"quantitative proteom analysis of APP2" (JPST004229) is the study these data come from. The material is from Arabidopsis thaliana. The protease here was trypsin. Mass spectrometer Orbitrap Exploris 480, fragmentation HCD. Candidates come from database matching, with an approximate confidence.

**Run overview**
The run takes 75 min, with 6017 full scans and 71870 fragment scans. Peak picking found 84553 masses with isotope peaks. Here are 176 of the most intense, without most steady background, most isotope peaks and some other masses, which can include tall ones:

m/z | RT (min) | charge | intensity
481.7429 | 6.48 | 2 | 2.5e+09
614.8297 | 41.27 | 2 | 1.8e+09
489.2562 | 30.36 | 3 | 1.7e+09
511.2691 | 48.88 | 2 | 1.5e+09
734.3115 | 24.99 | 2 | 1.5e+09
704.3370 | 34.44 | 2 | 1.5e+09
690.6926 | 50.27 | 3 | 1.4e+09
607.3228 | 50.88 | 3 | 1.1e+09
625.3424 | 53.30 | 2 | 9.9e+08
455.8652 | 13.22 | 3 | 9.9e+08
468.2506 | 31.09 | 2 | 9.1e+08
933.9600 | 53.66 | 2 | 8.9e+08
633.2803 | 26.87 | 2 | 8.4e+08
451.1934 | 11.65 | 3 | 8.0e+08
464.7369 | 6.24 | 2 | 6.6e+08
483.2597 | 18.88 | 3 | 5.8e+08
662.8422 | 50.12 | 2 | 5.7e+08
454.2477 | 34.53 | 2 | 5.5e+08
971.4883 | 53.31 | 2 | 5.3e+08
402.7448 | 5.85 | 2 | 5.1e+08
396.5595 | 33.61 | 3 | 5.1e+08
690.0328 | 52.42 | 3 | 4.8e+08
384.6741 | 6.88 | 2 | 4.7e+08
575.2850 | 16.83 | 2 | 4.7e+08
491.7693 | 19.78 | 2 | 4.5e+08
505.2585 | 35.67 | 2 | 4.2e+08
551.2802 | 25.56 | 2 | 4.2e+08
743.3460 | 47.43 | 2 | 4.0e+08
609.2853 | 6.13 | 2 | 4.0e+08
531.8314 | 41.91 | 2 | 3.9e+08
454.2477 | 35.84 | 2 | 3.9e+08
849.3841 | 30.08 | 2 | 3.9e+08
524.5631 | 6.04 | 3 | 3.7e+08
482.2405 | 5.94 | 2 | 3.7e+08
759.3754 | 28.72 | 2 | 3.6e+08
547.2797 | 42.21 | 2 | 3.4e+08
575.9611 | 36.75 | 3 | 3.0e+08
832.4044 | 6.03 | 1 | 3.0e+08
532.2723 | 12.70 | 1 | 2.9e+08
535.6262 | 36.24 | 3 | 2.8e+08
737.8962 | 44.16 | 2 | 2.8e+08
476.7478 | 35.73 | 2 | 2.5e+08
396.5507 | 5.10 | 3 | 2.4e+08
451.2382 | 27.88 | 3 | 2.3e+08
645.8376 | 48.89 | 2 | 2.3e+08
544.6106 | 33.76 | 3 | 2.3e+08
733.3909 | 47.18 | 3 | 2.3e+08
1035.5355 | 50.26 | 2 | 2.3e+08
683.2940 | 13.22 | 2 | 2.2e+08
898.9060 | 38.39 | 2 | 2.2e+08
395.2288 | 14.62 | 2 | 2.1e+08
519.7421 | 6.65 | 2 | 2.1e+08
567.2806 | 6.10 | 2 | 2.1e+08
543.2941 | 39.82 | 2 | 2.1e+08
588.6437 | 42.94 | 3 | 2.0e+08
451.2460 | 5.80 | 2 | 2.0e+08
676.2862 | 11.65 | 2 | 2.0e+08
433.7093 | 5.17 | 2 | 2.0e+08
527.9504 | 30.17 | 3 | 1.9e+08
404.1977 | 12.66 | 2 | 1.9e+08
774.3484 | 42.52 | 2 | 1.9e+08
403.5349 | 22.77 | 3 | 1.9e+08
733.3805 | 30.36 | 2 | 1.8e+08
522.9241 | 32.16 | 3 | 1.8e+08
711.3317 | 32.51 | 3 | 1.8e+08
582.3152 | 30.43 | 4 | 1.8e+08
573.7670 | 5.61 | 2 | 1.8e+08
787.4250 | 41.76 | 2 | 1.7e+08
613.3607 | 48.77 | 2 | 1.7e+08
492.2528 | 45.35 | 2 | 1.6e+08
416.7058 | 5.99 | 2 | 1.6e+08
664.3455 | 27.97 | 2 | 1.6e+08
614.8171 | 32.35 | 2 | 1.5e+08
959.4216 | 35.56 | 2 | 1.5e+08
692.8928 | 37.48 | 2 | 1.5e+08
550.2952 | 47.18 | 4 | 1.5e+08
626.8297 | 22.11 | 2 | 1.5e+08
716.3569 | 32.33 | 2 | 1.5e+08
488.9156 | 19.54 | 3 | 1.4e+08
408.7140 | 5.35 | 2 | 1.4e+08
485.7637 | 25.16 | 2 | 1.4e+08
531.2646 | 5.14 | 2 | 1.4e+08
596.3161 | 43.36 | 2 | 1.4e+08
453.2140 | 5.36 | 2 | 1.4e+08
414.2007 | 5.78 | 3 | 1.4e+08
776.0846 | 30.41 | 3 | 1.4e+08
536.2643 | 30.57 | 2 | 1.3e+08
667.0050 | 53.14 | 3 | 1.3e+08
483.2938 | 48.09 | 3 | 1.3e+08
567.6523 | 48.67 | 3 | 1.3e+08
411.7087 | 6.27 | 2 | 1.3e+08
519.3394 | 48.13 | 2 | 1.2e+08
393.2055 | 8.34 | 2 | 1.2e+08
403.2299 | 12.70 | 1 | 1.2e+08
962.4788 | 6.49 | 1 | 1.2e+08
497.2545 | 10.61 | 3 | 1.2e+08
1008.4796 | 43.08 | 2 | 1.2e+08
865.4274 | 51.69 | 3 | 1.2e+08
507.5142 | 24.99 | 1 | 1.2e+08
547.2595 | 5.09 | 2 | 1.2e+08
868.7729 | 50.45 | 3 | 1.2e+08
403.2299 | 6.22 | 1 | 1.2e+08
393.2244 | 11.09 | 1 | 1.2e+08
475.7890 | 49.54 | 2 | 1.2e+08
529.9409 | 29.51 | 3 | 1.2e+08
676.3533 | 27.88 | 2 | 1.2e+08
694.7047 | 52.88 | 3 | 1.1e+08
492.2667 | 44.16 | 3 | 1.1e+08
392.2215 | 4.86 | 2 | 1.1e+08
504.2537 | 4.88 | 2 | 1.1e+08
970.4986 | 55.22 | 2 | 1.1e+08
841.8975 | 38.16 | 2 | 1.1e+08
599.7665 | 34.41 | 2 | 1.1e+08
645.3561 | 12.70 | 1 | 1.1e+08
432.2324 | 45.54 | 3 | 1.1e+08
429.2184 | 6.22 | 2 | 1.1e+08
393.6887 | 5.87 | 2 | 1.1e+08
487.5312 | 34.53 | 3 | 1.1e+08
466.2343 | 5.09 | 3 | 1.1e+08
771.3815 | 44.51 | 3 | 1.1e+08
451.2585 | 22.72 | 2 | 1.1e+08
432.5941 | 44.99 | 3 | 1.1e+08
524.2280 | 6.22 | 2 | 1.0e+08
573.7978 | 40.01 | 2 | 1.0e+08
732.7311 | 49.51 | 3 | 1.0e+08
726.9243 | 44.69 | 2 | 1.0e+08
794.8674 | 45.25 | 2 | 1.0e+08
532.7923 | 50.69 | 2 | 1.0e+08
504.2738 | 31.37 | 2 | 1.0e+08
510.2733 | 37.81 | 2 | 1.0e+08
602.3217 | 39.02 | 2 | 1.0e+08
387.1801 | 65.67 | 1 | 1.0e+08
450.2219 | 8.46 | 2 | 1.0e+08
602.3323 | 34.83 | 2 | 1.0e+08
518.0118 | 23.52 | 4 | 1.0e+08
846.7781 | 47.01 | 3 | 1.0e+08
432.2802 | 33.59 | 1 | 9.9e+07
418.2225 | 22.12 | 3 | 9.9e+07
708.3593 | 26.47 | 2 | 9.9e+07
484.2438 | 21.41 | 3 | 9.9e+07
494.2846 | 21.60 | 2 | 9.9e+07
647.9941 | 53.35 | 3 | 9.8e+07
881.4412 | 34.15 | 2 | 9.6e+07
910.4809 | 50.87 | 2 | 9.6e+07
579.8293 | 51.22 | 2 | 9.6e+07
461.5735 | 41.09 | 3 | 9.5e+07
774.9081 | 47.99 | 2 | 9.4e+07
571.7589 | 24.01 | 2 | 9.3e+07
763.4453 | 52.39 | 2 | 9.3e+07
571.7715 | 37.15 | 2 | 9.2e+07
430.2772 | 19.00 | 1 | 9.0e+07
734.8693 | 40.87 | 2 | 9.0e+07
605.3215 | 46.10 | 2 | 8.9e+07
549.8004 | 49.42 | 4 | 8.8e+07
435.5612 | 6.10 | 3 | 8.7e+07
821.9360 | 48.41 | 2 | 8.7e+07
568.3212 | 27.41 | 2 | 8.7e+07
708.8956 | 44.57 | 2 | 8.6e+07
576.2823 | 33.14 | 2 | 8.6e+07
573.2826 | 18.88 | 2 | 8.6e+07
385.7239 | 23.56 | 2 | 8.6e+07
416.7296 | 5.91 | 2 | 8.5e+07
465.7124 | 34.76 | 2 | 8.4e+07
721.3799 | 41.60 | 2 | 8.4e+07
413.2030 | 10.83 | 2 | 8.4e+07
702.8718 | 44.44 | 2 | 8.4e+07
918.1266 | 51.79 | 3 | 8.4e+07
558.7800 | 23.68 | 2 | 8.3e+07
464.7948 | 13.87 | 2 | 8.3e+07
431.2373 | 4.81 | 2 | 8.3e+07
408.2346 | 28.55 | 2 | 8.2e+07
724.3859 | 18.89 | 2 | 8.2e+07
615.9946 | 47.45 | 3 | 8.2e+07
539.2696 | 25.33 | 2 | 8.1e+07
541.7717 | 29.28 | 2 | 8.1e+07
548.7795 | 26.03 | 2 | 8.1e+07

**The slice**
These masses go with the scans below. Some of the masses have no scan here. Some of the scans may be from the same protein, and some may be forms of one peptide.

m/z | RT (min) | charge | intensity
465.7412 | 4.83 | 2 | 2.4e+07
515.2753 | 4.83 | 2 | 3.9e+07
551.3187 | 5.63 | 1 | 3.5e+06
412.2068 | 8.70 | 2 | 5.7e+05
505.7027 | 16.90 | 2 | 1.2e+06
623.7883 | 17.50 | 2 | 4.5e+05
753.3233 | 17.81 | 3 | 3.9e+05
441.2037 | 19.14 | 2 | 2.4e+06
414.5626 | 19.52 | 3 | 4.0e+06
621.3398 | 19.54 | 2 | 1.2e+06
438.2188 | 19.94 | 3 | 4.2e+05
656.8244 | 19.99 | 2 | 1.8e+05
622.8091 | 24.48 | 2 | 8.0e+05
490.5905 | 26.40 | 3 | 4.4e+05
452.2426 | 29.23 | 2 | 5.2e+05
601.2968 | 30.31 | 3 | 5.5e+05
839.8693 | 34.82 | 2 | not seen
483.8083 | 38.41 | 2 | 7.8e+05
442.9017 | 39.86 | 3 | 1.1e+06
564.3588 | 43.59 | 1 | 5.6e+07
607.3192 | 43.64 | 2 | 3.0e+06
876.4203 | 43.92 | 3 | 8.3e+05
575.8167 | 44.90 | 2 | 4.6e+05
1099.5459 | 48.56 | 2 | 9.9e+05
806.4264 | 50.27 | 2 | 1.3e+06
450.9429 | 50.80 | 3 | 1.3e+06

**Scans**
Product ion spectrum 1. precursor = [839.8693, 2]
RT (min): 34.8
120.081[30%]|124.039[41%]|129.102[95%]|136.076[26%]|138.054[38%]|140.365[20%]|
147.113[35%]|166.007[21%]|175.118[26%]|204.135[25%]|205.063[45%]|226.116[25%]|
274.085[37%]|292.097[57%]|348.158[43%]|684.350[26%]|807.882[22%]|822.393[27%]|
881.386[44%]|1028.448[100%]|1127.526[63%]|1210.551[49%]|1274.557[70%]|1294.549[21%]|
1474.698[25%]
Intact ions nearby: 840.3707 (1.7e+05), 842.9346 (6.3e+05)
Peak labels:
* 147.113 = y1 +K
* 881.386 = y8
* 1028.448 = y9 +F
* 1127.526 = y10 +V
* 1274.557 = y11 +M[Oxidation]
* 205.063 = b2 +GM[Oxidation]
* 292.097 = b3 +S
* 129.102 = y1-H2O
* 274.085 = b3-H2O
* 348.158 = internal M[Oxidation]SI
* 120.081 = F immonium
Putative peptide: GM[Oxidation]SIM[Oxidation]VFSTDESTNK, 99%
From: Alanine--tRNA ligase (ALATS, P36428)

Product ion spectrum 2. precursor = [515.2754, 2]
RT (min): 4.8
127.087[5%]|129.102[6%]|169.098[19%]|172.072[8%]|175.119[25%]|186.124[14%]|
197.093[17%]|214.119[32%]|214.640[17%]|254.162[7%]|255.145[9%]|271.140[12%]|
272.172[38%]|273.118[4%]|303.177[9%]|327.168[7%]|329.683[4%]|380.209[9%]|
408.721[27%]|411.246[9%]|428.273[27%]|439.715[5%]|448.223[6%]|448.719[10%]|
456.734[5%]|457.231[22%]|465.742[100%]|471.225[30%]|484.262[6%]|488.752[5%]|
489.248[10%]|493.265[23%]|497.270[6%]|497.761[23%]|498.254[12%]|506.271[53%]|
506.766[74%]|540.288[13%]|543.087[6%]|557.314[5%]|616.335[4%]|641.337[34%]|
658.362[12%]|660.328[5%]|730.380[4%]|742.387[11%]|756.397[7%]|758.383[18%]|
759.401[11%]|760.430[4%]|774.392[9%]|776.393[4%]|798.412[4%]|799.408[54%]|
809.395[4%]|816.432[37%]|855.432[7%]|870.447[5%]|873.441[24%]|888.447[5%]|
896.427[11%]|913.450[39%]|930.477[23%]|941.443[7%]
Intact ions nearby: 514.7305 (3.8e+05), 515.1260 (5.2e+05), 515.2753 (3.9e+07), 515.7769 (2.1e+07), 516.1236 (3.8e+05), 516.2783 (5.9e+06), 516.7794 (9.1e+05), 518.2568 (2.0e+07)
Peak labels:
* 175.119 = y1 +R
* 272.172 = y2 +P
* 428.273 = y3 +R
* 557.314 = y4 +E
* 658.362 = y5 +T
* 329.683 = y5++
* 380.209 = y6++ +T
* 816.432 = y7 +G
* 408.721 = y7++
* 930.477 = y8 +N
* 465.742 = y8++
* 214.119 = b2 +VN
* 271.140 = b3 +G
* 758.383 = b7
* 855.432 = b8 +P
* 254.162 = y2-H2O
* 255.145 = y2-NH3
* 411.246 = y3-NH3
* 540.288 = y4-NH3
* 641.337 = y5-NH3
* 742.387 = y6-NH3
* 799.408 = y7-NH3
* 913.450 = y8-NH3
* 456.734 = y8-H2O++
* 457.231 = y8-NH3++
* 197.093 = b2-NH3
* 186.124 = a2
* 730.380 = a7
* 506.271 = p-H2O++
* 506.766 = p-NH3++
* 172.072 = internal NG
* 273.118 = internal NGT
Putative peptide: VNGTTERPR, 99%
From: Large ribosomal subunit protein uL18c (RPL18, Q9SX68)

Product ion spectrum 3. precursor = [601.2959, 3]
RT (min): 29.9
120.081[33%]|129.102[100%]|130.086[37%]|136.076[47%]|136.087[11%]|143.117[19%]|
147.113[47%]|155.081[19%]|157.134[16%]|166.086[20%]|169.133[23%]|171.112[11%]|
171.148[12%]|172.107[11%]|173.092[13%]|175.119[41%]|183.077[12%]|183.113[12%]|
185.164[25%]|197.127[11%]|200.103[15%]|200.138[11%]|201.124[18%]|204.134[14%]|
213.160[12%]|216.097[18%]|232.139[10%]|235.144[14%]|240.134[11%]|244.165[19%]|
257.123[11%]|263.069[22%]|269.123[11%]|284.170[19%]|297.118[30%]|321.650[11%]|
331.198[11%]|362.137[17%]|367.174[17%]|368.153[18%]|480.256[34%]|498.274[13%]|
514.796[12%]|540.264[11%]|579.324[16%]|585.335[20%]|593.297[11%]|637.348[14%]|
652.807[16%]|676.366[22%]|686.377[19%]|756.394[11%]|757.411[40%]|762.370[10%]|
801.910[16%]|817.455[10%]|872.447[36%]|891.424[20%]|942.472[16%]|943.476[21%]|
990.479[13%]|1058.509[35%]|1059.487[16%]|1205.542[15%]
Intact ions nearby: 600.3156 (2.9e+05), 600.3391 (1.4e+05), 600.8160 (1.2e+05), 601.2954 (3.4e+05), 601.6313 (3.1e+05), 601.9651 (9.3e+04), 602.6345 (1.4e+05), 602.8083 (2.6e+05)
Peak labels:
* 147.113 = y1 +K
* 284.170 = y2 +H
* 585.335 = y5 +STL
* 686.377 = y6 +T
* 757.411 = y7 +A
* 872.447 = y8 +D
* 943.476 = y9 +A
* 1058.509 = y10 +D
* 1205.542 = y11 +M[Oxidation]
* 652.807 = y12++ +V
* 200.103 = b2 +QA
* 257.123 = b3 +G
* 498.274 = b6 +GAI
* 129.102 = y1-H2O
* 130.086 = y1-NH3
* 183.077 = b2-NH3
* 297.118 = b4-NH3
* 367.174 = b5-H2O
* 368.153 = b5-NH3
* 480.256 = b6-H2O
* 579.324 = b7-H2O
* 172.107 = a2
* 362.137 = internal VM[Oxidation]D
Putative peptide: QAGGAIVM[Oxidation]DADATSTLHK, 99%
From: Alanine--tRNA ligase (ALATS, P36428)

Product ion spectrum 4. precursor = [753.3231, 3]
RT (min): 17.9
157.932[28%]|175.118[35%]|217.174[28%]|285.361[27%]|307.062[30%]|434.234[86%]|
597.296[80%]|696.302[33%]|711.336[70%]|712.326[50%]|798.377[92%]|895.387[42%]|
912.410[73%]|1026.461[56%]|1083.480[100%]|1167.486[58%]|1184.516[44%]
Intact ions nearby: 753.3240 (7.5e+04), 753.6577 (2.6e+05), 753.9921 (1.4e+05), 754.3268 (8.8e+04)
Peak labels:
* 175.118 = y1 +R
* 434.234 = y4 +GTT
* 597.296 = y5 +Y
* 711.336 = y6 +N
* 798.377 = y7 +S
* 912.410 = y8 +N
* 1026.461 = y9 +N
* 1083.480 = y10 +G
* 1184.516 = y11 +T
* 895.387 = y8-NH3
* 1167.486 = y11-NH3
Putative peptide: ANM[Oxidation]HELGM[Oxidation]GTTGNNSNYGTTR, 90%
From: Fatty acid amide hydrolase (FAAH, Q7XJJ7)

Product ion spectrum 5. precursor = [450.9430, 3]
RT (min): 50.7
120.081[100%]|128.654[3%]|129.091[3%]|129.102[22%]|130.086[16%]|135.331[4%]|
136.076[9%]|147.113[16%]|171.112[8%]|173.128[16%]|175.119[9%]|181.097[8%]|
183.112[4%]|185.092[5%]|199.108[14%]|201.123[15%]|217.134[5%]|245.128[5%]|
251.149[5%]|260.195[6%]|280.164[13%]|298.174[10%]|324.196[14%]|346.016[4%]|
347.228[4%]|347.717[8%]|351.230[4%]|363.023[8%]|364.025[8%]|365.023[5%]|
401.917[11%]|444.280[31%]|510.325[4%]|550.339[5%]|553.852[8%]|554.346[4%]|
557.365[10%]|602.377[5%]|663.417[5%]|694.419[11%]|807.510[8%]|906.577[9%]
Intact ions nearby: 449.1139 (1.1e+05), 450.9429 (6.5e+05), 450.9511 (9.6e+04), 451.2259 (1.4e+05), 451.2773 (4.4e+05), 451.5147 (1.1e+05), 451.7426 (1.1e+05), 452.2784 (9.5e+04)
Peak labels:
* 147.113 = y1 +K
* 260.195 = y2 +L
* 347.228 = y3 +S
* 444.280 = y4 +P
* 557.365 = y5 +L
* 694.419 = y6 +H
* 347.717 = y6++
* 807.510 = y7 +L
* 906.577 = y8 +V
* 553.852 = y10++ +TV
* 602.377 = y11++ +P
* 401.917 = y11+++
* 245.128 = b2 +FP
* 129.102 = y1-H2O
* 130.086 = y1-NH3
* 217.134 = a2
* 171.112 = internal PT-CO
* 173.128 = internal TV-CO
* 181.097 = internal PT-H2O
* 183.112 = internal TV-H2O
* 185.092 = internal PS
* 199.108 = internal PT
* 201.123 = internal TV
* 251.149 = internal LH
* 280.164 = internal PTV-H2O
* 298.174 = internal PTV
* 510.325 = internal PTVVL
* 120.081 = F immonium
Putative peptide: FPTVVLHLPSLK, 99%
From: Leucine-rich repeat extensin-like protein 4 (LRX4, Q9LHF1)

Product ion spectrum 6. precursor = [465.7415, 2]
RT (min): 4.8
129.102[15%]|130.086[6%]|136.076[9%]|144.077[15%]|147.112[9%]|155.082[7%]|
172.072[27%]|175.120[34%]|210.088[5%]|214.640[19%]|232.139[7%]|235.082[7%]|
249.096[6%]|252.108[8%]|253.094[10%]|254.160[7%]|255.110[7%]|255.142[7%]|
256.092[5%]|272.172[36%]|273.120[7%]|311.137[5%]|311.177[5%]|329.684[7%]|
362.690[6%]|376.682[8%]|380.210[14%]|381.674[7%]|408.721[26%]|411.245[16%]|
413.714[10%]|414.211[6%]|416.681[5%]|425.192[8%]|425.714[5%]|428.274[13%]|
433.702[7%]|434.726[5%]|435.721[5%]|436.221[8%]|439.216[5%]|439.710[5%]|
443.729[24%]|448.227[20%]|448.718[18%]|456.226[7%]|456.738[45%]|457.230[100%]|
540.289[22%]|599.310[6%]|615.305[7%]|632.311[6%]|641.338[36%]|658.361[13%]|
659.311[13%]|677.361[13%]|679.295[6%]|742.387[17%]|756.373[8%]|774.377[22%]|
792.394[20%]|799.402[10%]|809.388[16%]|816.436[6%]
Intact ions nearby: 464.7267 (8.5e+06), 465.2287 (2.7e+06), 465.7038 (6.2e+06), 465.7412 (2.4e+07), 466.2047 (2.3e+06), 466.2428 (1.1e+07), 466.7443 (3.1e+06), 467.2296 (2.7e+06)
Against scan 2, this peptide measures about 99.07 Da lighter. The two peak together, so the shorter may have broken off the longer in the ion source. The peaks in common include that scan's y1, y2, y3, y5, y5++, y6++, y7 and y7++. Moved by the same mass: that scan's b3 to 172.072 (b2 here), b7 to 659.311 (b6 here), b8 to 756.373 (b7 here).
Peak labels:
* 175.120 = y1 +R
* 272.172 = y2 +P
* 428.274 = y3 +R
* 658.361 = y5 +TE
* 329.684 = y5++
* 380.210 = y6++ +T
* 816.436 = y7 +G
* 408.721 = y7++
* 172.072 = b2 +NG
* 273.120 = b3 +T
* 659.311 = b6 +TER
* 756.373 = b7 +P
* 254.160 = y2-H2O
* 255.142 = y2-NH3
* 411.245 = y3-NH3
* 540.289 = y4-NH3
* 641.338 = y5-NH3
* 742.387 = y6-NH3
* 799.402 = y7-NH3
* 255.110 = b3-H2O
* 256.092 = b3-NH3
* 144.077 = a2
* 456.738 = p-H2O++
* 457.230 = p-NH3++
Putative peptide: NGTTERPR, 99%
From: Large ribosomal subunit protein uL18c (RPL18, Q9SX68)

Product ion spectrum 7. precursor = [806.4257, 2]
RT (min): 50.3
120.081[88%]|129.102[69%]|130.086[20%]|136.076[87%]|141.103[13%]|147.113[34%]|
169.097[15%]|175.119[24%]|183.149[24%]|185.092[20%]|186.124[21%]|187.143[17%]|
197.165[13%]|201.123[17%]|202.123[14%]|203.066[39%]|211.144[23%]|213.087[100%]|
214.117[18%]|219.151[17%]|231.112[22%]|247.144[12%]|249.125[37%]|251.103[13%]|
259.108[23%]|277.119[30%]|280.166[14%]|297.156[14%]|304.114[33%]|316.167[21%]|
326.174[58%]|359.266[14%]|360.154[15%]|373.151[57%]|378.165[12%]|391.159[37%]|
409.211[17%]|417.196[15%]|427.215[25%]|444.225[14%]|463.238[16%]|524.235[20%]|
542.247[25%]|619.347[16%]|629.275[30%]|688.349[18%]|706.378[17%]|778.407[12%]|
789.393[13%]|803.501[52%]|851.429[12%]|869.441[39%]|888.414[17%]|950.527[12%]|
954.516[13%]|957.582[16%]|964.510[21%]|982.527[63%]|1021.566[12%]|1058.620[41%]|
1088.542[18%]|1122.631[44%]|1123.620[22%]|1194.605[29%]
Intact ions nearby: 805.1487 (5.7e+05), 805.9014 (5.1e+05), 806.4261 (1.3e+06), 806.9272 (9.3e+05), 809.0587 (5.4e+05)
Peak labels:
* 147.113 = y1 +K
* 359.266 = y3 +LV
* 803.501 = y7
* 950.527 = y8 +M[Oxidation]
* 1021.566 = y9 +A
* 1122.631 = y10 +T
* 277.119 = b2 +EF
* 391.159 = b3 +N
* 129.102 = y1-H2O
* 130.086 = y1-NH3
* 957.582 = y9-CH4SO
* 1058.620 = y10-CH4SO
* 259.108 = b2-H2O
* 373.151 = b3-H2O
* 249.125 = a2
* 120.081 = F immonium
Putative peptide: EFNVTAM[Oxidation]PTFVLVK, 99%
From: Thioredoxin H2 (TRX2, Q38879)

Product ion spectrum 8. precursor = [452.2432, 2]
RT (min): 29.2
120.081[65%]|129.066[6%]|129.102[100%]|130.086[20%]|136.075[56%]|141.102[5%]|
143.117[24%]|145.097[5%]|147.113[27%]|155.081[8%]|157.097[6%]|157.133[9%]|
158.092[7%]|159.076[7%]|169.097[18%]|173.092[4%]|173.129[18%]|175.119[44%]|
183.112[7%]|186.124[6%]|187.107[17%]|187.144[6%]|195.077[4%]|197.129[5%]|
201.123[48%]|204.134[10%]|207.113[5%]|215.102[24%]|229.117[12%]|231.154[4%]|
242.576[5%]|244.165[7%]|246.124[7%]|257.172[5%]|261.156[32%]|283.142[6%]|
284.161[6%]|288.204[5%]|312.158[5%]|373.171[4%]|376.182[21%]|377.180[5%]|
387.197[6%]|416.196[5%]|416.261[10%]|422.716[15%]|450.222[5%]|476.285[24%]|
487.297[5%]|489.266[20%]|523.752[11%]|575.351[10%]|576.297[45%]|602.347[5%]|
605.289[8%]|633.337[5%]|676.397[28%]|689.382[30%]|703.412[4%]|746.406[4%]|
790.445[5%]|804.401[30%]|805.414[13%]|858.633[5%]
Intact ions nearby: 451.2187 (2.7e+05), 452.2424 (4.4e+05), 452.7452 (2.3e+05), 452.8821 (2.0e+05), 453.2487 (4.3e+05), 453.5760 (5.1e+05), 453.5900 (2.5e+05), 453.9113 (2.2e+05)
Peak labels:
* 147.113 = y1 +K
* 204.134 = y2 +G
* 261.156 = y3 +G
* 376.182 = y4 +D
* 489.266 = y5 +L
* 576.297 = y6 +S
* 689.382 = y7 +I
* 804.401 = y8 +D
* 215.102 = b2 +VD
* 129.102 = y1-H2O
* 130.086 = y1-NH3
* 186.124 = y2-H2O
* 187.107 = a2
* 373.171 = internal SLDG
Putative peptide: VDISLDGGK, 99%
From: Sulfite oxidase (SOX, Q9S850)

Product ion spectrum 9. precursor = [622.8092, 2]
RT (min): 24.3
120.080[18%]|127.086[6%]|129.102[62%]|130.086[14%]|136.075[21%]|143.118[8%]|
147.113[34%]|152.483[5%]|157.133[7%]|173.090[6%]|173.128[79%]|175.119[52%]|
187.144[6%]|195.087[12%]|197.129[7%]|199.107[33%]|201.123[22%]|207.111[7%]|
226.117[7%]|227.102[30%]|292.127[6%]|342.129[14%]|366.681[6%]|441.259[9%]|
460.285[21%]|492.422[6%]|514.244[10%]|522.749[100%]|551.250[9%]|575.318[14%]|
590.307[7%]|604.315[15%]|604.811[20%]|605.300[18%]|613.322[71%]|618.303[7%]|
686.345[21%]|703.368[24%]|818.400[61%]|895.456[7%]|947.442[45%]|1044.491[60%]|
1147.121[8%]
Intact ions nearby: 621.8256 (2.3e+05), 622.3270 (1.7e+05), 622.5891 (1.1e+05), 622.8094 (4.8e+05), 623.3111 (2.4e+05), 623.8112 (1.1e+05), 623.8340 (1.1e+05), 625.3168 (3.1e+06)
Peak labels:
* 175.119 = y1 +R
* 460.285 = y4 +TAI
* 575.318 = y5 +D
* 703.368 = y6 +Q
* 818.400 = y7 +D
* 947.442 = y8 +E
* 1044.491 = y9 +P
* 522.749 = y9++
* 201.123 = b2 +SI
* 686.345 = y6-NH3
* 514.244 = y9-NH3++
* 173.128 = a2
* 199.107 = internal PE-CO
* 227.102 = internal PE
* 342.129 = internal PED
Putative peptide: SIPEDQDTAIR, 99%
From: Villin-2 (VLN2, O81644)

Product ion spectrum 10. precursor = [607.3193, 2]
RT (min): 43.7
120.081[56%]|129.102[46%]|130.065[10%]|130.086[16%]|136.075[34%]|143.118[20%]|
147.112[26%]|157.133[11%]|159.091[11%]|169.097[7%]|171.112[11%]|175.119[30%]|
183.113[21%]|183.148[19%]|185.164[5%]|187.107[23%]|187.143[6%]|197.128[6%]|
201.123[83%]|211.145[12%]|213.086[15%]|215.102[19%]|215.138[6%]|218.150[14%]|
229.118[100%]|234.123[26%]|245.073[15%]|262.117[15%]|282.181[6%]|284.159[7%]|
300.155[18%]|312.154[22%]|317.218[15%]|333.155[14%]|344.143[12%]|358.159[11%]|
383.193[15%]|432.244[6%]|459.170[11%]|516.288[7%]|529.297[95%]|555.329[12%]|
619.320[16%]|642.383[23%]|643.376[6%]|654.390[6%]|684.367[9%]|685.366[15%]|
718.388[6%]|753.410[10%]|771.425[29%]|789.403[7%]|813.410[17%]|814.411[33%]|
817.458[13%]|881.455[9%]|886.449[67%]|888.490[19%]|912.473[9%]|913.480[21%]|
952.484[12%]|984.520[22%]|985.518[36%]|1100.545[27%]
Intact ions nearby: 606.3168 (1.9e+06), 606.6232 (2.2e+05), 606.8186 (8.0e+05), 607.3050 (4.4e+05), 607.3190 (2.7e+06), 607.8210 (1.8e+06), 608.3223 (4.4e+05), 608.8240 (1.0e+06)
Peak labels:
* 147.112 = y1 +K
* 218.150 = y2 +A
* 317.218 = y3 +V
* 432.244 = y4 +D
* 529.297 = y5 +P
* 642.383 = y6 +L
* 771.425 = y7 +E
* 886.449 = y8 +D
* 985.518 = y9 +V
* 1100.545 = y10 +D
* 229.118 = b2 +LD
* 129.102 = y1-H2O
* 130.086 = y1-NH3
* 753.410 = y7-H2O
* 201.123 = a2
* 143.118 = internal VA-CO
* 171.112 = internal VA
* 183.148 = internal LP-CO
* 187.107 = internal DV-CO
* 211.145 = internal LP
* 213.086 = internal PD
* 215.102 = internal DV
* 312.154 = internal PDV
* 344.143 = internal VDE
* 358.159 = internal DEL
* 383.193 = internal PDVA
* 459.170 = internal DVDE
Putative peptide: LDVDELPDVAK, 99%
From: Thioredoxin H2 (TRX2, Q38879)

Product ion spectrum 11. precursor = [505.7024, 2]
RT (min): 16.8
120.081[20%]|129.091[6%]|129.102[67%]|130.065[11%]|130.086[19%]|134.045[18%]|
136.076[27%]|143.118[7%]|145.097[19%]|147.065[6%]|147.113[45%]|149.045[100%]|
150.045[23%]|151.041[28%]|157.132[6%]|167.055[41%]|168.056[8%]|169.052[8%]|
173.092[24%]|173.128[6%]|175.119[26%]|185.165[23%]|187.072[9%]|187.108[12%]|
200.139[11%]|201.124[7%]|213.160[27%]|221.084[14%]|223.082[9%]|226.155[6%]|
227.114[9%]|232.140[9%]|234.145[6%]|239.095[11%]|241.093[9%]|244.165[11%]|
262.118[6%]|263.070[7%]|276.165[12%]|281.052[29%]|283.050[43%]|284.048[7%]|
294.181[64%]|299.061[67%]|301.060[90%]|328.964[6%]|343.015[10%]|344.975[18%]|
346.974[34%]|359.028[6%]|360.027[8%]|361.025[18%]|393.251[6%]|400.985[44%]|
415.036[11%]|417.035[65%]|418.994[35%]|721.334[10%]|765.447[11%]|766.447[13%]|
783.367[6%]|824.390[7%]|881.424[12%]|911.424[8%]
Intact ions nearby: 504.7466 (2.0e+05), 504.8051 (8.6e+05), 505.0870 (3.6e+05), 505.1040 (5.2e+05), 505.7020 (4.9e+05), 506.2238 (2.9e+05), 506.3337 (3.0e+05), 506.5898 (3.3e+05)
Peak labels: no assignments
Putative peptide: unknown

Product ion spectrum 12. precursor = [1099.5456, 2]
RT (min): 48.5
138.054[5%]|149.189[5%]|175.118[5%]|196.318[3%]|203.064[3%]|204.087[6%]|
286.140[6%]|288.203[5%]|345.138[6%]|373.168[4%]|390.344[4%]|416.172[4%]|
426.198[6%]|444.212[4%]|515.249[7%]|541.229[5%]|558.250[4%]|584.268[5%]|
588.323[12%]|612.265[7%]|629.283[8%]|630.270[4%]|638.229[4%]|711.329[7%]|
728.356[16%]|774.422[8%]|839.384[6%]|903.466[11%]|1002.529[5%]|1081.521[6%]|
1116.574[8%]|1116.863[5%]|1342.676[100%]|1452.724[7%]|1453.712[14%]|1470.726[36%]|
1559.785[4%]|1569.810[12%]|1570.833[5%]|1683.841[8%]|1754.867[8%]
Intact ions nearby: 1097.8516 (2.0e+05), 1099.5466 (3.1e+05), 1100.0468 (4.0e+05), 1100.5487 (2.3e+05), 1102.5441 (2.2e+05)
Peak labels:
* 175.118 = y1 +R
* 288.203 = y2 +L
* 588.323 = y4 +WN
* 774.422 = y6 +SV
* 903.466 = y7 +E
* 1002.529 = y8 +V
* 1116.574 = y9 +N
* 1342.676 = y11 +PE
* 1470.726 = y12 +Q
* 1569.810 = y13 +V
* 1683.841 = y14 +N
* 1754.867 = y15 +A
* 286.140 = b3 +AVD
* 373.168 = b4 +S
* 444.212 = b5 +A
* 515.249 = b6 +A
* 629.283 = b7 +N
* 728.356 = b8 +V
* 1452.724 = y12-H2O
* 1453.712 = y12-NH3
* 426.198 = b5-H2O
* 612.265 = b7-NH3
* 711.329 = b8-NH3
* 839.384 = b9-NH3
* 203.064 = internal DS
* 345.138 = internal DSAA
Putative peptide: AVDSAANVQPENVESVWNLR, 99%
From: Sulfite oxidase (SOX, Q9S850)

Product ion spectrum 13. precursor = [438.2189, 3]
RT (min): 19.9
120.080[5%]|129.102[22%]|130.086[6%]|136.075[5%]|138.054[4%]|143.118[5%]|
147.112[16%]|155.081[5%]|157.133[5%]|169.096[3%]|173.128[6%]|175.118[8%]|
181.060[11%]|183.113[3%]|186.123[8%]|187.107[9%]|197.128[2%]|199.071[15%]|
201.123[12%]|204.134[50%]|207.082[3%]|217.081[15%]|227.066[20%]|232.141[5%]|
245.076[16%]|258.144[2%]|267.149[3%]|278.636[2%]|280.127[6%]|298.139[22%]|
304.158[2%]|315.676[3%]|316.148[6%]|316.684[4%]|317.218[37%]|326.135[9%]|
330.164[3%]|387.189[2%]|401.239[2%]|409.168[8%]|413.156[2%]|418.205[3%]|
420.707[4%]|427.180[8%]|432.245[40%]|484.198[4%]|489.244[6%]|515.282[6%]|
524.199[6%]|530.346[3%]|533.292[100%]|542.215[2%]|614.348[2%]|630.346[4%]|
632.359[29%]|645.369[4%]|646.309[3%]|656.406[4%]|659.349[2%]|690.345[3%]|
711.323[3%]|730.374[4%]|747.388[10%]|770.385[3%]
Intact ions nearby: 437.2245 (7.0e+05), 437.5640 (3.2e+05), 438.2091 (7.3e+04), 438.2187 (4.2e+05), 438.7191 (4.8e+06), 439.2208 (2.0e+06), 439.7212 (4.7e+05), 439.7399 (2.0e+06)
Peak labels:
* 175.118 = y1 +R
* 232.141 = y2 +G
* 418.205 = y4 +AD
* 489.244 = y5 +A
* 659.349 = y7 +GL
* 730.374 = y8 +A
* 413.156 = b4
* 207.082 = b4++
* 484.198 = b5 +A
* 711.323 = b8 +VAG
Putative peptide: HAGM[Oxidation]AVAGLAADGR, 90%
From: Proteasome subunit alpha type-3 (PAG1, O23715)

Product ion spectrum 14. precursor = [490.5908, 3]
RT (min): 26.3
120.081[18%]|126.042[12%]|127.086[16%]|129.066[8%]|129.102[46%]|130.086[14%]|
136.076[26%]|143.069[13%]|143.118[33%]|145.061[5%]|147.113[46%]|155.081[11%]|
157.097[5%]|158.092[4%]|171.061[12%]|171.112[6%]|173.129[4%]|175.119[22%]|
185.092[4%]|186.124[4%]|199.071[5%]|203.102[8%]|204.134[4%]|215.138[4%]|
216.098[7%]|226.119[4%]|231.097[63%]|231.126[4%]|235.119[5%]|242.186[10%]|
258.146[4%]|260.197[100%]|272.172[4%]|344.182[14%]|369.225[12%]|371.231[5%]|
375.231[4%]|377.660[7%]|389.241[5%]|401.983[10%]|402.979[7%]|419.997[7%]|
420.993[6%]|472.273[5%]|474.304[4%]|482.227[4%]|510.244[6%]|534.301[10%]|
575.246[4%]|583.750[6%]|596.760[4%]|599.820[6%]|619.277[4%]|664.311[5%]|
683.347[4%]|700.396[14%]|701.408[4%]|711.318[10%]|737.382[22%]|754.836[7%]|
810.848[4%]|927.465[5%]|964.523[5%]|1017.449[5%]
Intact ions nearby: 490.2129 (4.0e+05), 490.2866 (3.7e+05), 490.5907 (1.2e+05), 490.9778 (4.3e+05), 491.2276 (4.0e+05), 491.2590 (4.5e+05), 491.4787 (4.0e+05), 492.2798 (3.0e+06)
Peak labels:
* 175.119 = y1 +R
* 272.172 = y2 +P
* 369.225 = y3 +P
* 683.347 = y6 +NAE
* 927.465 = y8 +PF
* 158.092 = y1-NH3
* 186.124 = a2
* 120.081 = F immonium
Putative peptide: VNAKEPFNAEPPR isolated at M+1, 55%
From: Sulfite oxidase (SOX, Q9S850), if the peptide is right

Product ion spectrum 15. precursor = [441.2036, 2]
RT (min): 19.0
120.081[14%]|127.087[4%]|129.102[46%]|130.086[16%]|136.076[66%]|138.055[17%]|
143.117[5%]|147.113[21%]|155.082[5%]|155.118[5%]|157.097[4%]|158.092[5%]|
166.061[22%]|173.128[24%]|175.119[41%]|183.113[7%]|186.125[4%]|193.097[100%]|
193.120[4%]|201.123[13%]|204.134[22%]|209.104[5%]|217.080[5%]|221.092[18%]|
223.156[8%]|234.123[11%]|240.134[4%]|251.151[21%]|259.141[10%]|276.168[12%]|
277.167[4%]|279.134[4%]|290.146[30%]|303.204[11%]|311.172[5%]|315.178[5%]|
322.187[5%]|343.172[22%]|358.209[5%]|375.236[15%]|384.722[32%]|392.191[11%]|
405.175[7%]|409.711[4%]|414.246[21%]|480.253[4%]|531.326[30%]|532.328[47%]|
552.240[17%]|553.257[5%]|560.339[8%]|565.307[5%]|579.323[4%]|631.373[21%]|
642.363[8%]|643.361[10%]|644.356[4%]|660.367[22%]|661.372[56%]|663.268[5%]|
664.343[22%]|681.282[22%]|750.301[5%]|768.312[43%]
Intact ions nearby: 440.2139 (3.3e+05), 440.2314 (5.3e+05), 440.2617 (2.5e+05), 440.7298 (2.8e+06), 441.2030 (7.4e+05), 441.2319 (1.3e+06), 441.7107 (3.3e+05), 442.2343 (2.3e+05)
Peak labels:
* 175.119 = y1 +R
* 290.146 = y2 +D
* 405.175 = y3 +D
* 552.240 = y4 +F
* 681.282 = y5 +E
* 768.312 = y6 +S
* 201.123 = b2 +LS
* 158.092 = y1-NH3
* 663.268 = y5-H2O
* 750.301 = y6-H2O
* 183.113 = b2-H2O
* 173.128 = a2
* 120.081 = F immonium
Putative peptide: LSEFDDR, 99%
From: Leucine-rich repeat extensin-like protein 4 (LRX4, Q9LHF1)

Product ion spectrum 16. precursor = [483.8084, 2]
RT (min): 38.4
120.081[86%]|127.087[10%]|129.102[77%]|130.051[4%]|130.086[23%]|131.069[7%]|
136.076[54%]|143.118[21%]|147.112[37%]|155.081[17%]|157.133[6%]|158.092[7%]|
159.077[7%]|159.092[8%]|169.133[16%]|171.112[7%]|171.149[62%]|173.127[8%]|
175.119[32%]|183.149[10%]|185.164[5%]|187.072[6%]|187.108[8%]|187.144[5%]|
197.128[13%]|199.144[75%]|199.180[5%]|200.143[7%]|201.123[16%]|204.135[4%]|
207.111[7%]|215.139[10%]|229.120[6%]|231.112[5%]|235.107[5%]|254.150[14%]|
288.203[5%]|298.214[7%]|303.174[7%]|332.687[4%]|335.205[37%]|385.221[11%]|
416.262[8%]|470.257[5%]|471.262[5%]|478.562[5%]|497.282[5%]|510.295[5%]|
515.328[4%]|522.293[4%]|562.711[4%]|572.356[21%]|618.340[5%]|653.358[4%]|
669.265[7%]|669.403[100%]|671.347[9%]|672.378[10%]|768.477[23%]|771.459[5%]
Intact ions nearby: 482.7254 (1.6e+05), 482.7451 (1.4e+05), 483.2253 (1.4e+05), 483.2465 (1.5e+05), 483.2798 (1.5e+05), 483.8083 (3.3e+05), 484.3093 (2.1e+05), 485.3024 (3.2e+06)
Peak labels:
* 175.119 = y1 +R
* 303.174 = y3 +GA
* 416.262 = y4 +I
* 515.328 = y5 +V
* 572.356 = y6 +G
* 669.403 = y7 +P
* 335.205 = y7++
* 768.477 = y8 +V
* 199.144 = b2 +VV
* 298.214 = b3 +V
* 158.092 = y1-NH3
* 171.149 = a2
* 254.150 = internal VPG
Putative peptide: VVVPGVIGAR, 99%
From: Sulfite oxidase (SOX, Q9S850)

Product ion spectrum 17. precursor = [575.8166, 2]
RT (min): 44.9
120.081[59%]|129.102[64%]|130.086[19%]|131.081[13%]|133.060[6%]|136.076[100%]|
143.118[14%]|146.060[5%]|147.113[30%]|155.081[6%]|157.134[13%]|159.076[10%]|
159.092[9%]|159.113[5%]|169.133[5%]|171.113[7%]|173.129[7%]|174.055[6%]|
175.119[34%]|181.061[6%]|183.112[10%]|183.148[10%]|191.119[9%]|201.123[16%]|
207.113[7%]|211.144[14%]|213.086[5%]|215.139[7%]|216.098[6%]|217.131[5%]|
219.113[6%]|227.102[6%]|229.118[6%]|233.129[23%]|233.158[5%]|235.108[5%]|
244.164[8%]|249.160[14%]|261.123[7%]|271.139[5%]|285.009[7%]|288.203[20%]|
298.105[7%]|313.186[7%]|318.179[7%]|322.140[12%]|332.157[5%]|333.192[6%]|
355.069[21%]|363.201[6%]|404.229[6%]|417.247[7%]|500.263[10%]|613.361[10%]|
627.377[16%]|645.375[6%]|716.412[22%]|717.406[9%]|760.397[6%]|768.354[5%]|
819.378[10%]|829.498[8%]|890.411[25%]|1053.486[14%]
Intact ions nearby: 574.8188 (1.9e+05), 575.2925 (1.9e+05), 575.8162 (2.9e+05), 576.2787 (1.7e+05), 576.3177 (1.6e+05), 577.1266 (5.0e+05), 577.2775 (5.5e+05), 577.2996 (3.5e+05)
Peak labels:
* 147.113 = y1 +K
* 333.192 = y2 +W
* 404.229 = y3 +A
* 645.375 = y5 +LQ
* 716.412 = y6 +A
* 829.498 = y7 +I
* 159.076 = b2 +SA
* 322.140 = b3 +Y
* 129.102 = y1-H2O
* 130.086 = y1-NH3
* 131.081 = a2
* 313.186 = internal ALQ
* 136.076 = Y immonium
* 159.092 = W immonium
Putative peptide: SAYIALQAWK, 99%
From: Leucine-rich repeat extensin-like protein 4 (LRX4, Q9LHF1)

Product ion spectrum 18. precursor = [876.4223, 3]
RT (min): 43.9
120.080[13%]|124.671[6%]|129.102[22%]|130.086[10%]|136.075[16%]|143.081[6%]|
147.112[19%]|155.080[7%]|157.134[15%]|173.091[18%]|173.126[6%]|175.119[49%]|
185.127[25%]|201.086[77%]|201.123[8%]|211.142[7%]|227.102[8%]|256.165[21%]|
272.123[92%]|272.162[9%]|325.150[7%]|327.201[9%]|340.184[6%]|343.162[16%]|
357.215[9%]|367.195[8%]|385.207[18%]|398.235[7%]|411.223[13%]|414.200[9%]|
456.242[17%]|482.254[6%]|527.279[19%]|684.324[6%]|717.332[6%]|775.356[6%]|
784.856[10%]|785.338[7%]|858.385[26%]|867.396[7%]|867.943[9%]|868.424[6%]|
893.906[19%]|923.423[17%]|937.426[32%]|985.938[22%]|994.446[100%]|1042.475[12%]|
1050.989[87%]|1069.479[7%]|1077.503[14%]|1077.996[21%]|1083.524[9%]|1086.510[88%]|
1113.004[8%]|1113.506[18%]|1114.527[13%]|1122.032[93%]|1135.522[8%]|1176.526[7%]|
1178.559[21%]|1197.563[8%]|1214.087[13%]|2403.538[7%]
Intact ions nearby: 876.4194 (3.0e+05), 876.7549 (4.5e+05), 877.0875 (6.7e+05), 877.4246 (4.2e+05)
Peak labels:
* 175.119 = y1 +R
* 923.423 = y8
* 684.324 = y12++
* 784.856 = y14++ +NS
* 858.385 = y15++ +F
* 893.906 = y16++ +A
* 937.426 = y17++ +S
* 994.446 = y18++ +N
* 1050.989 = y19++ +L
* 1086.510 = y20++ +A
* 1122.032 = y21++ +A
* 1178.559 = y22++ +L
* 1214.087 = y23++ +A
* 201.086 = b2 +AE
* 272.123 = b3 +A
* 385.207 = b4 +L
* 456.242 = b5 +A
* 527.279 = b6 +A
* 1176.526 = y10-NH3
* 985.938 = y18-NH3++
* 1042.475 = y19-NH3++
* 1077.503 = y20-H2O++
* 1077.996 = y20-NH3++
* 1113.004 = y21-H2O++
* 1113.506 = y21-NH3++
* 367.195 = b4-H2O
* 173.091 = a2
* 357.215 = a4
* 143.081 = internal AA
* 157.134 = internal AL-CO
* 185.127 = internal AL
* 256.165 = internal ALA
* 327.201 = internal ALAA
* 120.080 = F immonium
* 136.075 = Y immonium
Putative peptide: AEALAALNSAFNSSSNRPAYSSQDR, 99%
From: Villin-2 (VLN2, O81644)

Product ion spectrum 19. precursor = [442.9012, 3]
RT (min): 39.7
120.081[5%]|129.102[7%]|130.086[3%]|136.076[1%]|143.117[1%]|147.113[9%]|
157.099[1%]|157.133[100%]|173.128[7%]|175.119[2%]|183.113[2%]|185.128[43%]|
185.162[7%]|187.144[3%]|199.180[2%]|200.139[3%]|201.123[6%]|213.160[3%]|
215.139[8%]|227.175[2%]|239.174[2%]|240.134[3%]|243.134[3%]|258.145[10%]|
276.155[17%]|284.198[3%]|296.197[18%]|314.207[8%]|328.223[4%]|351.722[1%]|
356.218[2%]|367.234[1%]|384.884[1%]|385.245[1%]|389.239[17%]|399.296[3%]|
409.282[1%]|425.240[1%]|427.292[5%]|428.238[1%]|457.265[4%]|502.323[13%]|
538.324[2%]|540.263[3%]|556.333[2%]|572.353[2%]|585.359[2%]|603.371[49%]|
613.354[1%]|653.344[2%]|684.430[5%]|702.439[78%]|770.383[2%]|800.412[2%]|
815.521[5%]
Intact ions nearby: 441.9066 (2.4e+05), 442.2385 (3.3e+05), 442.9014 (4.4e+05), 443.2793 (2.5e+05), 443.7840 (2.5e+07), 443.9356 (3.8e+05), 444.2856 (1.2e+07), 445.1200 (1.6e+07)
Peak labels:
* 175.119 = y1 +R
* 540.263 = y4 +NHN
* 653.344 = y5 +I
* 800.412 = y6 +F
* 200.139 = a2
* 120.081 = F immonium
Putative peptide: NLDAIFINHNR, 70%
From: Leucine-rich repeat extensin-like protein 4 (LRX4, Q9LHF1), if the peptide is right
Probably mixed in: ALVTLIEK, charge 2, m/z 443.78; its peaks: y1 147.113, b2 185.128, y2 276.155, b3 284.198, b4 385.245, y3 389.239, y4 502.323, y5 603.371, y6 702.439, y7 815.521

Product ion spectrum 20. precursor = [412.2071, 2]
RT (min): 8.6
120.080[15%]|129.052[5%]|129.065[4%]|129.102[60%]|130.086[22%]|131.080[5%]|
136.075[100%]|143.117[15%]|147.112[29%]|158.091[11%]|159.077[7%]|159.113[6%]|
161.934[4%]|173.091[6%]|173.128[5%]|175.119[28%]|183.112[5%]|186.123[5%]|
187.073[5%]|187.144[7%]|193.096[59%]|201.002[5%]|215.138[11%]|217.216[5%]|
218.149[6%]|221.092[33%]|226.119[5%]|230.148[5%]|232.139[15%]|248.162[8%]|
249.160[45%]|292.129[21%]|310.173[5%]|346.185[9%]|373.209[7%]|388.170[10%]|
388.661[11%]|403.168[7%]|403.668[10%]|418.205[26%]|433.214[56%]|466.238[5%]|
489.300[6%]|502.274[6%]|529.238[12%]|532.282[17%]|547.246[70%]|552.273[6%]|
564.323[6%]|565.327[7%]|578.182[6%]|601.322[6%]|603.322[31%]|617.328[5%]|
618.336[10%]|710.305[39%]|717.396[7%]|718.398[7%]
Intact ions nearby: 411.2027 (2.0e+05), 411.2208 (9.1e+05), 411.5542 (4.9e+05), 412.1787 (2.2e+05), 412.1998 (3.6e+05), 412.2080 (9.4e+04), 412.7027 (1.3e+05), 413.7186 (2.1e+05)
Peak labels:
* 175.119 = y1 +R
* 232.139 = y2 +G
* 346.185 = y4 +GG
* 433.214 = y5 +S
* 532.282 = y6 +V
* 603.322 = y7 +A
* 221.092 = b2 +GY
* 292.129 = b3 +A
* 158.091 = y1-NH3
* 193.096 = a2
* 136.075 = Y immonium
Putative peptide: GYAVSGGGR, 99%
From: Sulfite oxidase (SOX, Q9S850)

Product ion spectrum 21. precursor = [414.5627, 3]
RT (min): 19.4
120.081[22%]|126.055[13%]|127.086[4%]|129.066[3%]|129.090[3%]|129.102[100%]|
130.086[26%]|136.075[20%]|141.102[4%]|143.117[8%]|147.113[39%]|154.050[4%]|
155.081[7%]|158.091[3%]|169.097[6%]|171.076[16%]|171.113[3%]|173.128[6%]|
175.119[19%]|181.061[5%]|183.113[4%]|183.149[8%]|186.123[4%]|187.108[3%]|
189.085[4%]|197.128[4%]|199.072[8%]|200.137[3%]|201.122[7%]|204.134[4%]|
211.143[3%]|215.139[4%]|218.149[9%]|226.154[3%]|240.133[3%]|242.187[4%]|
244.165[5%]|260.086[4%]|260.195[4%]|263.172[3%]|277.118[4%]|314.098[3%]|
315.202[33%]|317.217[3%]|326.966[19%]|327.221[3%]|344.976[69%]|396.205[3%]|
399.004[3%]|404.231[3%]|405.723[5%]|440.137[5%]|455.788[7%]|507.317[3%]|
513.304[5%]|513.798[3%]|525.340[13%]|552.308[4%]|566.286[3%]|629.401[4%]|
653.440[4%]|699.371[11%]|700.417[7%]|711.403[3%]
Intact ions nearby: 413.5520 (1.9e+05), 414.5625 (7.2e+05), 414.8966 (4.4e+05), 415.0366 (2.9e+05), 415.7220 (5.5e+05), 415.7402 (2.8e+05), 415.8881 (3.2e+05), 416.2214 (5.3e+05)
Peak labels:
* 147.113 = y1 +K
* 218.149 = y2 +A
* 315.202 = y3 +P
* 525.340 = y5 +PL
* 263.172 = y5++
* 653.440 = y6 +K
* 327.221 = y6++
* 455.788 = y9++ +GSL
* 513.304 = y10++ +D
* 129.102 = y1-H2O
* 130.086 = y1-NH3
* 201.122 = y2-NH3
* 199.072 = b2-H2O
* 314.098 = b3-H2O
* 189.085 = a2
* 260.086 = internal SDG
Putative peptide: ESDGSLKPLPAK, 99%
From: Alanine--tRNA ligase (ALATS, P36428)

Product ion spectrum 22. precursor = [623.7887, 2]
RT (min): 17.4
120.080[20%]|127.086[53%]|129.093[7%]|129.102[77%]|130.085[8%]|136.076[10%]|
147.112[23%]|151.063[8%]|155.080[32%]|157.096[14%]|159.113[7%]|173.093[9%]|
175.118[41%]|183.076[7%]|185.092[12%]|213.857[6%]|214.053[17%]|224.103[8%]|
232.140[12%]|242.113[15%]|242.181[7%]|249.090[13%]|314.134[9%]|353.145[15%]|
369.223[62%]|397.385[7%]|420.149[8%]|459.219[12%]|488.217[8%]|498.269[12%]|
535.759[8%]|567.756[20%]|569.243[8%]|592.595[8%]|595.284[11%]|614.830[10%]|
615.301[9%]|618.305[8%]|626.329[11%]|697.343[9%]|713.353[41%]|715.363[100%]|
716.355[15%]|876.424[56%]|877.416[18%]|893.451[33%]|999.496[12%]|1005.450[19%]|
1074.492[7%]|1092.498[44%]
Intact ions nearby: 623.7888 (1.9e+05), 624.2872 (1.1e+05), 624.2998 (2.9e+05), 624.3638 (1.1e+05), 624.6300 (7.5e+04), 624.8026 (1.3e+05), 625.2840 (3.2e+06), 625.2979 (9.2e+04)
Peak labels:
* 175.118 = y1 +R
* 369.223 = y3 +PP
* 498.269 = y4 +E
* 626.329 = y5 +Q
* 713.353 = y6 +S
* 876.424 = y7 +Y
* 1005.450 = y8 +E
* 1092.498 = y9 +S
* 595.284 = y10++ +P
* 155.080 = b2 +GP
* 242.113 = b3 +S
* 1074.492 = y9-H2O
* 224.103 = b3-H2O
* 353.145 = b4-H2O
* 127.086 = a2
* 157.096 = internal PS-CO
* 185.092 = internal PS
* 314.134 = internal PSE
* 136.076 = Y immonium
Putative peptide: GPSEYSQEPPR, 99%
From: Sulfite oxidase (SOX, Q9S850)

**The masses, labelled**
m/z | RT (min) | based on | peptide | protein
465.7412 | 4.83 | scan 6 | NGTTERPR | RPL18
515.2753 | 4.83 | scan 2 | VNGTTERPR | RPL18
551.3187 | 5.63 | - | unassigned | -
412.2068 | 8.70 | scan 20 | GYAVSGGGR | SOX
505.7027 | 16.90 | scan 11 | unassigned | -
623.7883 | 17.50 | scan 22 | GPSEYSQEPPR | SOX
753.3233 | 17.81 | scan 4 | ANM[Oxidation]HELGM[Oxidation]GTTGNNSNYGTTR | FAAH
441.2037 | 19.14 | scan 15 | LSEFDDR | LRX4
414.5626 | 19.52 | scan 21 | ESDGSLKPLPAK | ALATS
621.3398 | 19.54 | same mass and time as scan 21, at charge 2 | ESDGSLKPLPAK | ALATS
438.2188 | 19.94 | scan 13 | HAGM[Oxidation]AVAGLAADGR | PAG1
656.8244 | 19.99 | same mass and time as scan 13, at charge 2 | HAGM[Oxidation]AVAGLAADGR | PAG1
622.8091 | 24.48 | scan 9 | SIPEDQDTAIR | VLN2
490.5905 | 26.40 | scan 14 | VNAKEPFNAEPPR isolated at M+1 (uncertain) | SOX, if the peptide is right
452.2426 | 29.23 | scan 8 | VDISLDGGK | SOX
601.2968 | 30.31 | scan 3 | QAGGAIVM[Oxidation]DADATSTLHK | ALATS
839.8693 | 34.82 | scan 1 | GM[Oxidation]SIM[Oxidation]VFSTDESTNK | ALATS
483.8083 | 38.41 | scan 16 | VVVPGVIGAR | SOX
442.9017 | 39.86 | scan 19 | NLDAIFINHNR (uncertain) | LRX4, if the peptide is right
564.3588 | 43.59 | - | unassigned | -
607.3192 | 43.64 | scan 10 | LDVDELPDVAK | TRX2
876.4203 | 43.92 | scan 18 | AEALAALNSAFNSSSNRPAYSSQDR | VLN2
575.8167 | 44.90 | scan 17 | SAYIALQAWK | LRX4
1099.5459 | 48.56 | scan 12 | AVDSAANVQPENVESVWNLR | SOX
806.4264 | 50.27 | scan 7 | EFNVTAM[Oxidation]PTFVLVK | TRX2
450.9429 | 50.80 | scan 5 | FPTVVLHLPSLK | LRX4

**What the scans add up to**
- Scans 1, 3 and 21: 3 peptides of Alanine--tRNA ligase (ALATS, P36428). These scans cover residues 278-289, 511-528 and 921-935 of its 1003 residues.
- Scans 2 and 6: 2 peptides of Large ribosomal subunit protein uL18c (RPL18, Q9SX68). These scans cover residues 68-76 of its 170 residues.
- Scans 5, 15 and 17: 3 peptides of Leucine-rich repeat extensin-like protein 4 (LRX4, Q9LHF1). These scans cover residues 76-85, 186-197 and 358-364 of its 494 residues. Scan 19 may belong here too.
- Scans 7 and 10: 2 peptides of Thioredoxin H2 (TRX2, Q38879). These scans cover residues 84-108 of its 133 residues.
- Scans 8, 12, 16, 20 and 22: 5 peptides of Sulfite oxidase (SOX, Q9S850). These scans cover residues 6-16, 208-217, 288-296, 301-309 and 355-374 of its 393 residues. Scan 14 may belong here too.
- Scans 9 and 18: 2 peptides of Villin-2 (VLN2, O81644). These scans cover residues 444-454 and 758-782 of its 976 residues.